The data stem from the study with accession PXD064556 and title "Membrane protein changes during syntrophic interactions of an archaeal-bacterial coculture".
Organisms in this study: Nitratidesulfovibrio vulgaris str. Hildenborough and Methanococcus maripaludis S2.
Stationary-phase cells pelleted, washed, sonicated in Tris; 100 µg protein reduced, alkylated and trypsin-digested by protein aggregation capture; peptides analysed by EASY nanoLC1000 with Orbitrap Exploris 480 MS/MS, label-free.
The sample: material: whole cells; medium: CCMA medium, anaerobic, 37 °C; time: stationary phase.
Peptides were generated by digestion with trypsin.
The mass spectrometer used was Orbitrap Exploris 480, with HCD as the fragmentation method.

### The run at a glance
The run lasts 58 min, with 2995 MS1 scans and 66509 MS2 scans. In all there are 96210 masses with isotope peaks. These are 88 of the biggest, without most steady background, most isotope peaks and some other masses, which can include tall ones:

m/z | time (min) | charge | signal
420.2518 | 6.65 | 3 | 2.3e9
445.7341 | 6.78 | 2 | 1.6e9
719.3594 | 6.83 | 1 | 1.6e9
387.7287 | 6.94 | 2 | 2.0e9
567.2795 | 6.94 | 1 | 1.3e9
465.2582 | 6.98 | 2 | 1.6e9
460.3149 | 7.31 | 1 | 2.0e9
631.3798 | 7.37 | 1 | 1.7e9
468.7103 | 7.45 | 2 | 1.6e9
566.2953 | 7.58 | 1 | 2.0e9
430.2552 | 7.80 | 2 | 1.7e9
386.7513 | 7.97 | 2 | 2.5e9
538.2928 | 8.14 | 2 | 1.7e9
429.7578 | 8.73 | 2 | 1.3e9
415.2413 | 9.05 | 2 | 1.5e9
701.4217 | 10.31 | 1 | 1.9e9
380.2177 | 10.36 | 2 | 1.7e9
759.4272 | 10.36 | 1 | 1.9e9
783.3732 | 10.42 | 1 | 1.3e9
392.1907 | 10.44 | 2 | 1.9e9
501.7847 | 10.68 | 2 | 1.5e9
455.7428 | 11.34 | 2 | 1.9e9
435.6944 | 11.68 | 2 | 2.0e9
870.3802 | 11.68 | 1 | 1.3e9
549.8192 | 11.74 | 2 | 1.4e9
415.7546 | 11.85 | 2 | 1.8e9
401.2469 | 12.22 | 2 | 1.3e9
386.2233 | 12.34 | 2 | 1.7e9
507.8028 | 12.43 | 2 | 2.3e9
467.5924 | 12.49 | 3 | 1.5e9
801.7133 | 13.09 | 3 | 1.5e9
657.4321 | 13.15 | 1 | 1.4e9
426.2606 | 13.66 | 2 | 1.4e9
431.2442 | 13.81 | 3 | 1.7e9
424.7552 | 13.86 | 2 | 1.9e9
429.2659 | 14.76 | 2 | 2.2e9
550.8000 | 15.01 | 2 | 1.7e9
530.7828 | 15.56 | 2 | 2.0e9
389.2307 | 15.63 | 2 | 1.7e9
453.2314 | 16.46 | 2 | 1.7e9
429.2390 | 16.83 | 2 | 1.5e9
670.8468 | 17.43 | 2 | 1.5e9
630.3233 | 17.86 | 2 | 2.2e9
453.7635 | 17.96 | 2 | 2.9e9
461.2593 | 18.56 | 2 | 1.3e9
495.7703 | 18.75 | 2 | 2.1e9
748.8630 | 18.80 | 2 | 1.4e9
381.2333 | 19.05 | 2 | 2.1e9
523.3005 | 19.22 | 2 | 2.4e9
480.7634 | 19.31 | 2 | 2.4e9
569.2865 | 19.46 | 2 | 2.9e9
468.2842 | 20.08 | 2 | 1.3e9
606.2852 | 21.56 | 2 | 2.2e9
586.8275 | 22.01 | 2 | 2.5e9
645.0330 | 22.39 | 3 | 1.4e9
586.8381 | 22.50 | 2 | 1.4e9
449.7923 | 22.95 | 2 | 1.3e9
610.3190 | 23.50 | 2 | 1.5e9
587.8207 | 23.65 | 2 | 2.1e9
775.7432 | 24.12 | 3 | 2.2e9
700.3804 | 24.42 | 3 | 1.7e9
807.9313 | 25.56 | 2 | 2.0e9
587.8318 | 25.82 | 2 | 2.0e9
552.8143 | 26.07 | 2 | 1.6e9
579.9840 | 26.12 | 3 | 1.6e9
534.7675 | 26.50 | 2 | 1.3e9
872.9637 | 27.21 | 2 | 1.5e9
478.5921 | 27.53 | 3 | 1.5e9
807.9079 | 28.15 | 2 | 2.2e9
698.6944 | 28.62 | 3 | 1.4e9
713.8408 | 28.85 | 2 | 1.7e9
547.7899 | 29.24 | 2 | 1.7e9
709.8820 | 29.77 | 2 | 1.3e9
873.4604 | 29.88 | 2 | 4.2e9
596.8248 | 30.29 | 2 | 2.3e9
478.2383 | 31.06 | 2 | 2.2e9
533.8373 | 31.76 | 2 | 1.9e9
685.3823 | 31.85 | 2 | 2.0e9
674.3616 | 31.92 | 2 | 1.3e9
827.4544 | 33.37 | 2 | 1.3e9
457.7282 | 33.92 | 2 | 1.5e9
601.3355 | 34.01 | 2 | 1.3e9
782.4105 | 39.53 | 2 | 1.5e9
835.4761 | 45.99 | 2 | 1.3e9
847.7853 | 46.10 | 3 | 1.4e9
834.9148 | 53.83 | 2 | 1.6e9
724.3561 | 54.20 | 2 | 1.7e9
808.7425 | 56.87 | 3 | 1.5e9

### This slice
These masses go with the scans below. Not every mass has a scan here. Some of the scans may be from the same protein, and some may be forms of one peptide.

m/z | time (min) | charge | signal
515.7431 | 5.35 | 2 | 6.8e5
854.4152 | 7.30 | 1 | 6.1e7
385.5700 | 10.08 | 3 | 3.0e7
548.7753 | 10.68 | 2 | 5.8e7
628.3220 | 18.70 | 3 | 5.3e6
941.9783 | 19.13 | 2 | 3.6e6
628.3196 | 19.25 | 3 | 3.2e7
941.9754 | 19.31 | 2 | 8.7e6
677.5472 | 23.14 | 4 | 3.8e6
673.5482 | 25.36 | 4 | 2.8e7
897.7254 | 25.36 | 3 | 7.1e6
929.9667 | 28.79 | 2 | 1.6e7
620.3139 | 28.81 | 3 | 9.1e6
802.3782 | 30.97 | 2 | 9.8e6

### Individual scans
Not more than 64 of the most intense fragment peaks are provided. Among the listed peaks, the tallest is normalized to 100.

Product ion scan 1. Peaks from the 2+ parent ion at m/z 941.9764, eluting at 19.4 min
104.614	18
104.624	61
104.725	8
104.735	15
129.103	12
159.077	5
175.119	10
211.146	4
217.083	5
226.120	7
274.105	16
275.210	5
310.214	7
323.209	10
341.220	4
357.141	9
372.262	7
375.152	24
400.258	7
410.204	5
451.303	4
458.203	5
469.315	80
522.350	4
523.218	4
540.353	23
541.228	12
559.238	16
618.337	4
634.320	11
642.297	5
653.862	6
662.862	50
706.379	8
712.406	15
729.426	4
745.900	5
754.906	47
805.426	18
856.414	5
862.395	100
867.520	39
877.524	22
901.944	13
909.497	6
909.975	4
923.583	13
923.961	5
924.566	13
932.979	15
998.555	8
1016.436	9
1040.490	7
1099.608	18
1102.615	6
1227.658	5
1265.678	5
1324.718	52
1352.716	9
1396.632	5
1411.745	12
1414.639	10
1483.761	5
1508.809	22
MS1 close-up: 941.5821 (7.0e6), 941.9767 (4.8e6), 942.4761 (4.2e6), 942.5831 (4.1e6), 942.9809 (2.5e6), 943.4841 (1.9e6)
Ion assignments:
- y2, 275.210
- y3, 372.262
- y4, 469.315
- y5, 540.353
- y8, 867.520
- y9, 998.555
- y10, 1099.608
- y11, 1227.658
- y12, 1324.718
- y12^2+, 662.862
- y13, 1411.745
- y13^2+, 706.379
- y14, 1508.809
- y14^2+, 754.906
- y15^2+, 805.426
- b2, 159.077
- b3, 274.105
- b4, 375.152
- b6, 559.238
- b10, 1016.436
- b14, 1414.639
- y1-H2O, 129.103
- y4-H2O, 451.303
- y12-H2O^2+, 653.862
- y14-H2O^2+, 745.900
- b4-H2O, 357.141
- b6-H2O, 541.228
- b14-H2O, 1396.632
- prec-H2O^2+, 932.979
- int DT, 217.083
- int PQ, 226.120
- int PPK, 323.209
- int PSPQ, 410.204
- int PSPQTM, 642.297
Peptide candidates:
* TGDTPSPQTMPMVAPPKK (almost certain)

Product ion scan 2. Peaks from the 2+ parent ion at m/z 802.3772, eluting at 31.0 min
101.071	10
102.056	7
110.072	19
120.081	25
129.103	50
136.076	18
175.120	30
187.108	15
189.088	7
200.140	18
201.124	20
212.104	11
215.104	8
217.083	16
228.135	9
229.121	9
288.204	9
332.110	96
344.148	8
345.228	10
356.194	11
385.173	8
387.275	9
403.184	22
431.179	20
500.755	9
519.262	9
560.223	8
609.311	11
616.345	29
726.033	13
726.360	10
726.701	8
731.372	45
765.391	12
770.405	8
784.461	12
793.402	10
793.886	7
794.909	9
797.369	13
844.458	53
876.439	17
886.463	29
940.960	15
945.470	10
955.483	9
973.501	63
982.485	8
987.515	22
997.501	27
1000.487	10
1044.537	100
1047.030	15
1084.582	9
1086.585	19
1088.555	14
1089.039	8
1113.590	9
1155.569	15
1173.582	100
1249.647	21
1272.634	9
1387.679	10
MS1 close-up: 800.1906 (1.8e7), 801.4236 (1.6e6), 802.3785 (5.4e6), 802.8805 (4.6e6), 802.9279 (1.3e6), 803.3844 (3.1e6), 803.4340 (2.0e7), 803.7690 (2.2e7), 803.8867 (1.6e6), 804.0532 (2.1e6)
Ion assignments:
- y1, 175.120
- y2, 288.204
- y3, 387.275
- y5, 616.345
- y6, 731.372
- y7, 844.458
- y8, 973.501
- y9, 1044.537
- y10, 1173.582
- y12, 1387.679
- b2, 217.083
- b3, 332.110
- b4, 431.179
- b5, 560.223
- y8-H2O, 955.483
- y10-H2O, 1155.569
- a2, 189.088
- a4, 403.184
- int DV-CO, 187.108
- int VE-CO, 201.124
- int DV, 215.104
- int VE, 229.121
- int DVE, 344.148
- imm(E), 102.056
Peptide candidates:
* TDDVEAELDNDVLR (almost certain)

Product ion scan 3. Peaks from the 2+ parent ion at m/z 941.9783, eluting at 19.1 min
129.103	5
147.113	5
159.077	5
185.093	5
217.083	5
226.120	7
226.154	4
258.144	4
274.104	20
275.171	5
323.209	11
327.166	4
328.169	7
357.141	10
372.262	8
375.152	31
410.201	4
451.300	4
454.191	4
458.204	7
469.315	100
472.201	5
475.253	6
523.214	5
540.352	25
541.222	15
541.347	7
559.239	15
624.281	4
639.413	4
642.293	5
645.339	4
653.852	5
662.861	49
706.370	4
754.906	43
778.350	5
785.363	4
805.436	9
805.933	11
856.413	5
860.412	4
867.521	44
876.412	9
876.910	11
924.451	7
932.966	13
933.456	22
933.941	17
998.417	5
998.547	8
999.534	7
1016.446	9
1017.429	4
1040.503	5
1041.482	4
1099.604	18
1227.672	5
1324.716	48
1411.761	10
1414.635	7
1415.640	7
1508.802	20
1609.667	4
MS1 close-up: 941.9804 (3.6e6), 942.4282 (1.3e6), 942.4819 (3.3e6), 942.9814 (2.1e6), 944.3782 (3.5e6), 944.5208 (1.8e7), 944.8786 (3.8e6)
Same precursor as scan 1 and at about the same time. Recurring here: that scan's y11, y12, y12^2+, y13, y13^2+, y14, y14^2+ and y15^2+.
Ion assignments:
- y1, 147.113
- y3, 372.262
- y4, 469.315
- y5, 540.352
- y6, 639.413
- y8, 867.521
- y9, 998.547
- y10, 1099.604
- y11, 1227.672
- y12, 1324.716
- y12^2+, 662.861
- y13, 1411.761
- y13^2+, 706.370
- y14, 1508.802
- y14^2+, 754.906
- y15^2+, 805.436
- b2, 159.077
- b3, 274.104
- b4, 375.152
- b5, 472.201
- b6, 559.239
- b10, 1016.446
- b14, 1414.635
- y1-H2O, 129.103
- y12-H2O^2+, 653.852
- b4-H2O, 357.141
- b5-H2O, 454.191
- b6-H2O, 541.222
- b10-H2O, 998.417
- b17-NH3^2+, 860.412
- prec-H2O^2+, 932.966
- prec-NH3^2+, 933.456
- int PS, 185.093
- int DT, 217.083
- int PQ, 226.120
- int PK, 226.154
- int PPK, 323.209
- int PQT, 327.166
- int PMV, 328.169
- int PSPQTM, 642.293
- y15^2+ isotope, 805.933
- b14 isotope, 1415.640
Peptide candidates:
* TGDTPSPQTMPMVAPPKK (almost certain)

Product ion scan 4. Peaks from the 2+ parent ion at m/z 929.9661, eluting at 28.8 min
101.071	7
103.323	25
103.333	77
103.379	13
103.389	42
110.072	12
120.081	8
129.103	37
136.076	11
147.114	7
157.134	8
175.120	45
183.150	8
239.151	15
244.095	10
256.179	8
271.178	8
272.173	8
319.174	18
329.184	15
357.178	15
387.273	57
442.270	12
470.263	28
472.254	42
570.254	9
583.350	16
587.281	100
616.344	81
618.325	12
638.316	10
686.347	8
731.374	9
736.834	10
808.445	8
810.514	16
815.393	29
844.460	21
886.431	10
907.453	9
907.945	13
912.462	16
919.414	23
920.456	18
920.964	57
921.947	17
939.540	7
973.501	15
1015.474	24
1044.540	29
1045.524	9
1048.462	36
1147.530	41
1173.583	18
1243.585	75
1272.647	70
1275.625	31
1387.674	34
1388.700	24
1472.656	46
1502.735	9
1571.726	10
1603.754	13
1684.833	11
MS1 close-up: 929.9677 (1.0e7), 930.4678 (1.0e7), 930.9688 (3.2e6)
Compared with scan 2, the neutral mass is about 255.18 Da heavier. Recurring here: scan 2's y3, y5, y6, y7, y8, y9, y10 and y12. Shifted by that mass: that scan's b2 to 472.254 (b4 here), b3 to 587.281 (b5 here), b4 to 686.347 (b6 here), b5 to 815.393 (b7 here).
Ion assignments:
- y1, 175.120
- y3, 387.273
- y5, 616.344
- y6, 731.374
- y7, 844.460
- y8, 973.501
- y9, 1044.540
- y10, 1173.583
- y11, 1272.647
- y12, 1387.674
- y14, 1603.754
- b2, 256.179
- b4, 472.254
- b5, 587.281
- b6, 686.347
- b7, 815.393
- b8, 886.431
- b9, 1015.474
- b11, 1243.585
- b13, 1472.656
- b13^2+, 736.834
- b14, 1571.726
- y2-NH3, 271.178
- b2-NH3, 239.151
- b5-NH3, 570.254
- prec-H2O^2+, 920.964
Peptide candidates:
* VRTDDVEAELDNDVLR (almost certain)
Looks chimeric with: AGDILLKVEGEDIADSGR [z=2] - b3 244.095, y3 319.174, b4 357.178, b5 470.263, b6 583.350, y6 618.325, b8 810.514, y9 919.414, y10 1048.462, y11 1147.530, y12 1275.625, y13 1388.700

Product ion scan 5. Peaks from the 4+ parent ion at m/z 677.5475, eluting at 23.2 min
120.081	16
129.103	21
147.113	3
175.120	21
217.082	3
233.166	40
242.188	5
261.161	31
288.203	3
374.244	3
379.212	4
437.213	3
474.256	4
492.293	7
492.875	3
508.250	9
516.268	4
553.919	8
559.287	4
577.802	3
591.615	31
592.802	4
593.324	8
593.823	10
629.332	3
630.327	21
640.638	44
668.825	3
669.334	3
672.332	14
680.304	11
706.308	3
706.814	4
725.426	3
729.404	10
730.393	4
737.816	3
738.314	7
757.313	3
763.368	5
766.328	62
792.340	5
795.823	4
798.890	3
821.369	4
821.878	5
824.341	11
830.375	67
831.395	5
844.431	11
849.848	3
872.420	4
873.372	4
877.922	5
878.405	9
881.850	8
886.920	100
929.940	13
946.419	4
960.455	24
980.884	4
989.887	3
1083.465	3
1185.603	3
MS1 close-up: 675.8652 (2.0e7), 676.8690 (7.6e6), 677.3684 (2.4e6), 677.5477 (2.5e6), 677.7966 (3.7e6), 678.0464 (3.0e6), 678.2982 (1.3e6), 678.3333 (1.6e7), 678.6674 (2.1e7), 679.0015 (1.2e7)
Ion assignments:
- y1, 175.120
- y3, 379.212
- y4, 516.268
- y6, 831.395
- y7, 946.419
- y8, 1083.465
- y12^2+, 738.314
- y13^2+, 795.823
- y14^2+, 824.341
- y15^2+, 881.850
- y17^2+, 989.887
- b5, 559.287
- b6, 630.327
- b7, 729.404
- b8, 844.431
- y14-CH4SO^2+, 792.340
- y15-CH4SO^2+, 849.848
- y17-H2O^2+, 980.884
- imm(F), 120.081
Peptide candidates:
* KPAFDAVDTDGDGSM[Oxidation]THDEWHGFR (almost certain)

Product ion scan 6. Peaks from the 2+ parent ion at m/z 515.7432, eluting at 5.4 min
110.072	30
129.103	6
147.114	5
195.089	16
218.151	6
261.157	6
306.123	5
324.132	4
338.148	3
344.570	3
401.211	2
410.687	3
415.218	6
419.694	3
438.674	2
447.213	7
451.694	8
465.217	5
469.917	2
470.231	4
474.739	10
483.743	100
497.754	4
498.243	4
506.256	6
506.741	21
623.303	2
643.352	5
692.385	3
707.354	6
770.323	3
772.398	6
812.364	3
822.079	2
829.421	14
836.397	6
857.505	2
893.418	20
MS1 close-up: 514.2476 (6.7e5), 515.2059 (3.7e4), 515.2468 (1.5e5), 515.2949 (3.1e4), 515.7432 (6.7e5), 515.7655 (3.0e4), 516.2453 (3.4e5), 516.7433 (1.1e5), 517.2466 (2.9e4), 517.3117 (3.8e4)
Ion assignments:
- y1, 147.114
- y3, 261.157
- y5, 465.217
- y8, 707.354
- y9, 836.397
- y10, 893.418
- y10^2+, 447.213
- b2, 195.089
- b3, 324.132
- b8, 770.323
- y1-H2O, 129.103
- y8-CH4SO, 643.352
- y9-CH4SO, 772.398
- y10-CH4SO, 829.421
- b3-H2O, 306.123
- prec-CH4SO^2+, 483.743
- prec-H2O^2+, 506.741
- imm(H), 110.072
Peptide candidates:
* HGEGGKGM[Oxidation]GGK (almost certain)

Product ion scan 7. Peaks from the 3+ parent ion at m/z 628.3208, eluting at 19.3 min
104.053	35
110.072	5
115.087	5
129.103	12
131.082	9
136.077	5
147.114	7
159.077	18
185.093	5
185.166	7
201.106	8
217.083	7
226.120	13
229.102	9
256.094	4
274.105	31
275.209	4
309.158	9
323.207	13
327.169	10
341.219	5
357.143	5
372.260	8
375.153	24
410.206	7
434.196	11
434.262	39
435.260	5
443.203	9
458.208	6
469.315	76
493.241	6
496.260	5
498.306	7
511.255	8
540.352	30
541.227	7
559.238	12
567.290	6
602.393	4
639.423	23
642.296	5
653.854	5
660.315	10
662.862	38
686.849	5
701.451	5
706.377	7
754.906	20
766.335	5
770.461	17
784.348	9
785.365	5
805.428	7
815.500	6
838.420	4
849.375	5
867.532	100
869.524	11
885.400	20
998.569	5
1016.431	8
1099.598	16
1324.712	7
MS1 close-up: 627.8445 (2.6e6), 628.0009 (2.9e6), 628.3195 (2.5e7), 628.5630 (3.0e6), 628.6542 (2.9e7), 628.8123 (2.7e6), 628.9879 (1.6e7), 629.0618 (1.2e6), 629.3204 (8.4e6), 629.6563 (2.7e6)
The same neutral mass as scan 3, in a different charge state and at about the same time. Recurring here: scan 3's y5, y6, y10, y12, y12^2+, y13^2+, y14^2+ and y15^2+.
Ion assignments:
- y1, 147.114
- y2, 275.209
- y3, 372.260
- y4, 469.315
- y5, 540.352
- y6, 639.423
- y7, 770.461
- y8^2+, 434.262
- y10, 1099.598
- y12, 1324.712
- y12^2+, 662.862
- y13^2+, 706.377
- y14^2+, 754.906
- y15^2+, 805.428
- b2, 159.077
- b3, 274.105
- b4, 375.153
- b6, 559.238
- b8, 784.348
- b9, 885.400
- b10, 1016.431
- y1-H2O, 129.103
- y12-H2O^2+, 653.854
- b3-H2O, 256.094
- b4-H2O, 357.143
- b6-H2O, 541.227
- b8-H2O, 766.335
- a2, 131.082
- int PS, 185.093
- int MP-CO, 201.106
- int DT, 217.083
- int PQ, 226.120
- int MP, 229.102
- int PQT-H2O, 309.158
- int PPK, 323.207
- int PQT, 327.169
- int PSPQ, 410.206
- int PQTM, 458.208
- int PMVAP, 496.260
- int PSPQT, 511.255
- int PSPQTM, 642.296
- imm(M), 104.053
Peptide candidates:
* TGDTPSPQTMPMVAPPKK (almost certain)

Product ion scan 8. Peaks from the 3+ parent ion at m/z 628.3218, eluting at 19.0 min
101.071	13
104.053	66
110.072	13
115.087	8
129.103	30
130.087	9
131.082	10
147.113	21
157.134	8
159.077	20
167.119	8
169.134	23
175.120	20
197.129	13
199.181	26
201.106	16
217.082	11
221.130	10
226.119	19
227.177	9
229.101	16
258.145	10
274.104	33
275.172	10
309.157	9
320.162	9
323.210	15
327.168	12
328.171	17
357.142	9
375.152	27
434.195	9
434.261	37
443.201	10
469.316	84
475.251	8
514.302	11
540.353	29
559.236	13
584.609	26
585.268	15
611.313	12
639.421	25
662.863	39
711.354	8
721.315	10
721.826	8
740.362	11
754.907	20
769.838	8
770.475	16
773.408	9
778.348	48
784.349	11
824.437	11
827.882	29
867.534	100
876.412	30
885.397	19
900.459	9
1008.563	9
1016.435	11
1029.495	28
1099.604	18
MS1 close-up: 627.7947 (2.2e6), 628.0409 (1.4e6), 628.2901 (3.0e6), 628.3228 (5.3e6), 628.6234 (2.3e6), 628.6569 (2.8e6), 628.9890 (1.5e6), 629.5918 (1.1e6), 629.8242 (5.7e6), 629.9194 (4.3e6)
Same neutral mass as scan 3, at another charge and at about the same time. Recurring here: scan 3's b10, y1, y4, y5, y6, y10, y12^2+ and y14^2+.
Ion assignments:
- y1, 147.113
- y4, 469.316
- y5, 540.353
- y6, 639.421
- y8^2+, 434.261
- y10, 1099.604
- y12^2+, 662.863
- y14^2+, 754.907
- b2, 159.077
- b3, 274.104
- b4, 375.152
- b6, 559.236
- b8, 784.349
- b9, 885.397
- b10, 1016.435
- y1-H2O, 129.103
- y1-NH3, 130.087
- b4-H2O, 357.142
- a2, 131.082
- int MP-CO, 201.106
- int DT, 217.082
- int PQ, 226.119
- int MP, 229.101
- int PQT-H2O, 309.157
- int PPK, 323.210
- int PQT, 327.168
- int PMV, 328.171
- imm(Q), 101.071
- imm(M), 104.053
Peptide candidates:
* TGDTPSPQTMPMVAPPKK (almost certain)

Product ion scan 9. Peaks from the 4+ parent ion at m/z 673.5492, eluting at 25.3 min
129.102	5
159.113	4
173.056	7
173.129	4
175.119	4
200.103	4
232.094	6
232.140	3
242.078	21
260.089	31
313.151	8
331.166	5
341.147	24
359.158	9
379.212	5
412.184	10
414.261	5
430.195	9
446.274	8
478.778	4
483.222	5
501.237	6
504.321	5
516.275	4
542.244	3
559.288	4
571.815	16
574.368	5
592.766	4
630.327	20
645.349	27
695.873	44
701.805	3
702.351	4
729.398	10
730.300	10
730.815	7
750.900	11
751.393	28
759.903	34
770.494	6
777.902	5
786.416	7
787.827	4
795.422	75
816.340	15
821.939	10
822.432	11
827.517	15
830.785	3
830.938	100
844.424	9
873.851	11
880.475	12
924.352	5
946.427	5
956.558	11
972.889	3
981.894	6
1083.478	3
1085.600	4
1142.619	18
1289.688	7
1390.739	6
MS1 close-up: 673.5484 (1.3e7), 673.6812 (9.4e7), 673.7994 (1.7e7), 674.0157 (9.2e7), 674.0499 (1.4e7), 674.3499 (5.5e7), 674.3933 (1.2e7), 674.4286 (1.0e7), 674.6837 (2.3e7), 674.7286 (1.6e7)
Against scan 5, the neutral mass is about 15.99 Da lighter. Recurring here: that scan's b6, b7, b8, y1, y3, y4, y7 and y8. Moved by the same mass, divided by the ion's charge: scan 5's y13^2+ to 787.827, y14^2+ to 816.340, y15^2+ to 873.851, y17^2+ to 981.894.
Ion assignments:
- y1, 175.119
- y3, 379.212
- y4, 516.275
- y5, 702.351
- y7, 946.427
- y8, 1083.478
- y8^2+, 542.244
- y9^2+, 592.766
- y11^2+, 701.805
- y13^2+, 787.827
- y14^2+, 816.340
- y15^2+, 873.851
- y17^2+, 981.894
- b5, 559.288
- b6, 630.327
- b7, 729.398
- b8, 844.424
- y17-H2O^2+, 972.889
Peptide candidates:
* KPAFDAVDTDGDGSMTHDEWHGFR (almost certain)
Looks chimeric with: DGSVAAQTFGEEGPVKTLGR [z=3] - b2 173.056, y2 232.140, b3 260.089, b4 359.158, b5 430.195, y4 446.274, b6 501.237, y5 574.368, y7 770.494, y8 827.517, y9 956.558, y10 1085.600, y11 1142.619, y12 1289.688, y13 1390.739

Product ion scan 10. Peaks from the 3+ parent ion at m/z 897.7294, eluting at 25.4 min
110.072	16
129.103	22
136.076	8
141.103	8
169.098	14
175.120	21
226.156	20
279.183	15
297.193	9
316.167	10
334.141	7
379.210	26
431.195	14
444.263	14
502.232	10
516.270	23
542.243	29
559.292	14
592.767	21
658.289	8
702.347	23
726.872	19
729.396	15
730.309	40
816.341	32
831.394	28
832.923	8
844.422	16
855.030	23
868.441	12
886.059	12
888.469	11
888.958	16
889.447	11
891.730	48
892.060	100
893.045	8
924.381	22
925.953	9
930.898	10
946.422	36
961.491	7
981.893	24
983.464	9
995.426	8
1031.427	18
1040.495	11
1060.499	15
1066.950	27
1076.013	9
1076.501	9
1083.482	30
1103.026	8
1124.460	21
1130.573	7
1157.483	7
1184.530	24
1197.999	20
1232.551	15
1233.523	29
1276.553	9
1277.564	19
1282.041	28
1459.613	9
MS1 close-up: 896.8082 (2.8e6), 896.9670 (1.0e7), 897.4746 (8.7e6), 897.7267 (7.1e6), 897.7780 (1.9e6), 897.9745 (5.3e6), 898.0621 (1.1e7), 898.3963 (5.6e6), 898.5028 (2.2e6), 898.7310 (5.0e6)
Same neutral mass as scan 9, at another charge and at about the same time. The peaks in common include that scan's y4, y5, y7, y8, y8^2+, y9^2+, y14^2+ and y17^2+.
Ion assignments:
- y1, 175.120
- y3, 379.210
- y4, 516.270
- y5, 702.347
- y6, 831.394
- y7, 946.422
- y8, 1083.482
- y8^2+, 542.243
- y9, 1184.530
- y9^2+, 592.767
- y10^2+, 658.289
- y12, 1459.613
- y12^2+, 730.309
- y14^2+, 816.341
- y16^2+, 924.381
- y17^2+, 981.893
- y18^2+, 1031.427
- y19^2+, 1066.950
- y20^2+, 1124.460
- y21^2+, 1197.999
- y22^2+, 1233.523
- y23^2+, 1282.041
- y23^3+, 855.030
- b2, 226.156
- b3, 297.193
- b4, 444.263
- b5, 559.292
- b7, 729.396
- b8, 844.422
- b10, 1060.499
- b12, 1232.551
- b18^2+, 930.898
- b3-H2O, 279.183
- prec-H2O^3+, 891.730
- prec-NH3^3+, 892.060
- int PA-CO, 141.103
- int PA, 169.098
- int PAF, 316.167
- int AFD, 334.141
- int PAFD, 431.195
- int PAFDA, 502.232
- imm(H), 110.072
Peptide candidates:
* KPAFDAVDTDGDGSMTHDEWHGFR (almost certain)

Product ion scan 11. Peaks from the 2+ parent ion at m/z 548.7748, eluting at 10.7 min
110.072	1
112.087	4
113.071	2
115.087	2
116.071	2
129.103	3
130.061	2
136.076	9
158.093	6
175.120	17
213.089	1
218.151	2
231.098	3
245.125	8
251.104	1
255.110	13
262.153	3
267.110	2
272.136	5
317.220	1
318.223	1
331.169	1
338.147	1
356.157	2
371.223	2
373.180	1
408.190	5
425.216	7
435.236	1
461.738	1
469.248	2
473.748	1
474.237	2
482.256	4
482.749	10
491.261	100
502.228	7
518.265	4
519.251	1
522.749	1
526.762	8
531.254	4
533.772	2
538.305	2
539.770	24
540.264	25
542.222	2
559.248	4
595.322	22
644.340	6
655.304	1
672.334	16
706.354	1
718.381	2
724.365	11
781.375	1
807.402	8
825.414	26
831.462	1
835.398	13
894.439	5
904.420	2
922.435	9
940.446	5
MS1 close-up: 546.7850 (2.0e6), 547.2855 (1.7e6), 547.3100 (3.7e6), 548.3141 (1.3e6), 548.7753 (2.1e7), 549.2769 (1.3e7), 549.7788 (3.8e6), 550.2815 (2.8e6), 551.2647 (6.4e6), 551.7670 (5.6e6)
Ion assignments:
- y1, 175.120
- y2, 262.153
- y3, 425.216
- y4, 538.305
- y5, 595.322
- y6, 724.365
- y7, 825.414
- y8^2+, 491.261
- b2, 272.136
- b3, 373.180
- b4, 502.228
- b5, 559.248
- b6, 672.334
- b7, 835.398
- b8, 922.435
- y1-NH3, 158.093
- y2-NH3, 245.125
- y3-NH3, 408.190
- y6-H2O, 706.354
- y7-H2O, 807.402
- y8-H2O^2+, 482.256
- y8-NH3^2+, 482.749
- b2-NH3, 255.110
- b3-NH3, 356.157
- b5-NH3, 542.222
- b6-NH3, 655.304
- b8-H2O, 904.420
- a5, 531.254
- a6, 644.340
- prec-H2O^2+, 539.770
- prec-NH3^2+, 540.264
- int TE-H2O, 213.089
- int TE, 231.098
- int YS, 251.104
- imm(R-NH3), 112.087
- imm(Y), 136.076
Peptide candidates:
* DRTEGIYSR (almost certain)
Looks chimeric with: EHIGGGTELGK [z=2] - b2 267.110, y3 317.220, y8 718.381, y9 831.462, b9 894.439

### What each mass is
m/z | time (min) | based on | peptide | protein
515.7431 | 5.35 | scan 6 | HGEGGKGM[Oxidation]GGK | EF hand domain protein (Q729E0)
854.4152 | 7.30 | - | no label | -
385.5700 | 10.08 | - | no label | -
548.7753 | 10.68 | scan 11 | DRTEGIYSR | Phenylacetate-coenzyme A ligase, putative (Q726B2)
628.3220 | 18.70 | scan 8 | TGDTPSPQTMPMVAPPKK | EF hand domain protein (Q729E0)
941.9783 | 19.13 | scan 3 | TGDTPSPQTMPMVAPPKK | EF hand domain protein (Q729E0)
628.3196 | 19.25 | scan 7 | TGDTPSPQTMPMVAPPKK | EF hand domain protein (Q729E0)
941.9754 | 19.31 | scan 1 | TGDTPSPQTMPMVAPPKK | EF hand domain protein (Q729E0)
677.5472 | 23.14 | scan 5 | KPAFDAVDTDGDGSM[Oxidation]THDEWHGFR | EF hand domain protein (Q729E0)
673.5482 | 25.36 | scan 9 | KPAFDAVDTDGDGSMTHDEWHGFR | EF hand domain protein (Q729E0)
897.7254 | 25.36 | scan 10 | KPAFDAVDTDGDGSMTHDEWHGFR | EF hand domain protein (Q729E0)
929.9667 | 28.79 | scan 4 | VRTDDVEAELDNDVLR | Heat shock protein, Hsp20 family (Q72C13)
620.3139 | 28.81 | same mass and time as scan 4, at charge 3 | VRTDDVEAELDNDVLR | Heat shock protein, Hsp20 family (Q72C13)
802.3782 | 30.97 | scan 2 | TDDVEAELDNDVLR | Heat shock protein, Hsp20 family (Q72C13)

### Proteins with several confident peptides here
- Scans 1, 3, 5, 6, 7, 8, 9 and 10: 3 peptides of EF hand domain protein (DVU_2411, Q729E0, Nitratidesulfovibrio vulgaris). These scans cover residues 49-72, 75-85 and 121-138 of its 138 residues.
- Scans 2 and 4: 2 peptides of Heat shock protein, Hsp20 family (DVU_1471, Q72C13, Nitratidesulfovibrio vulgaris). These scans cover residues 85-100 of its 122 residues.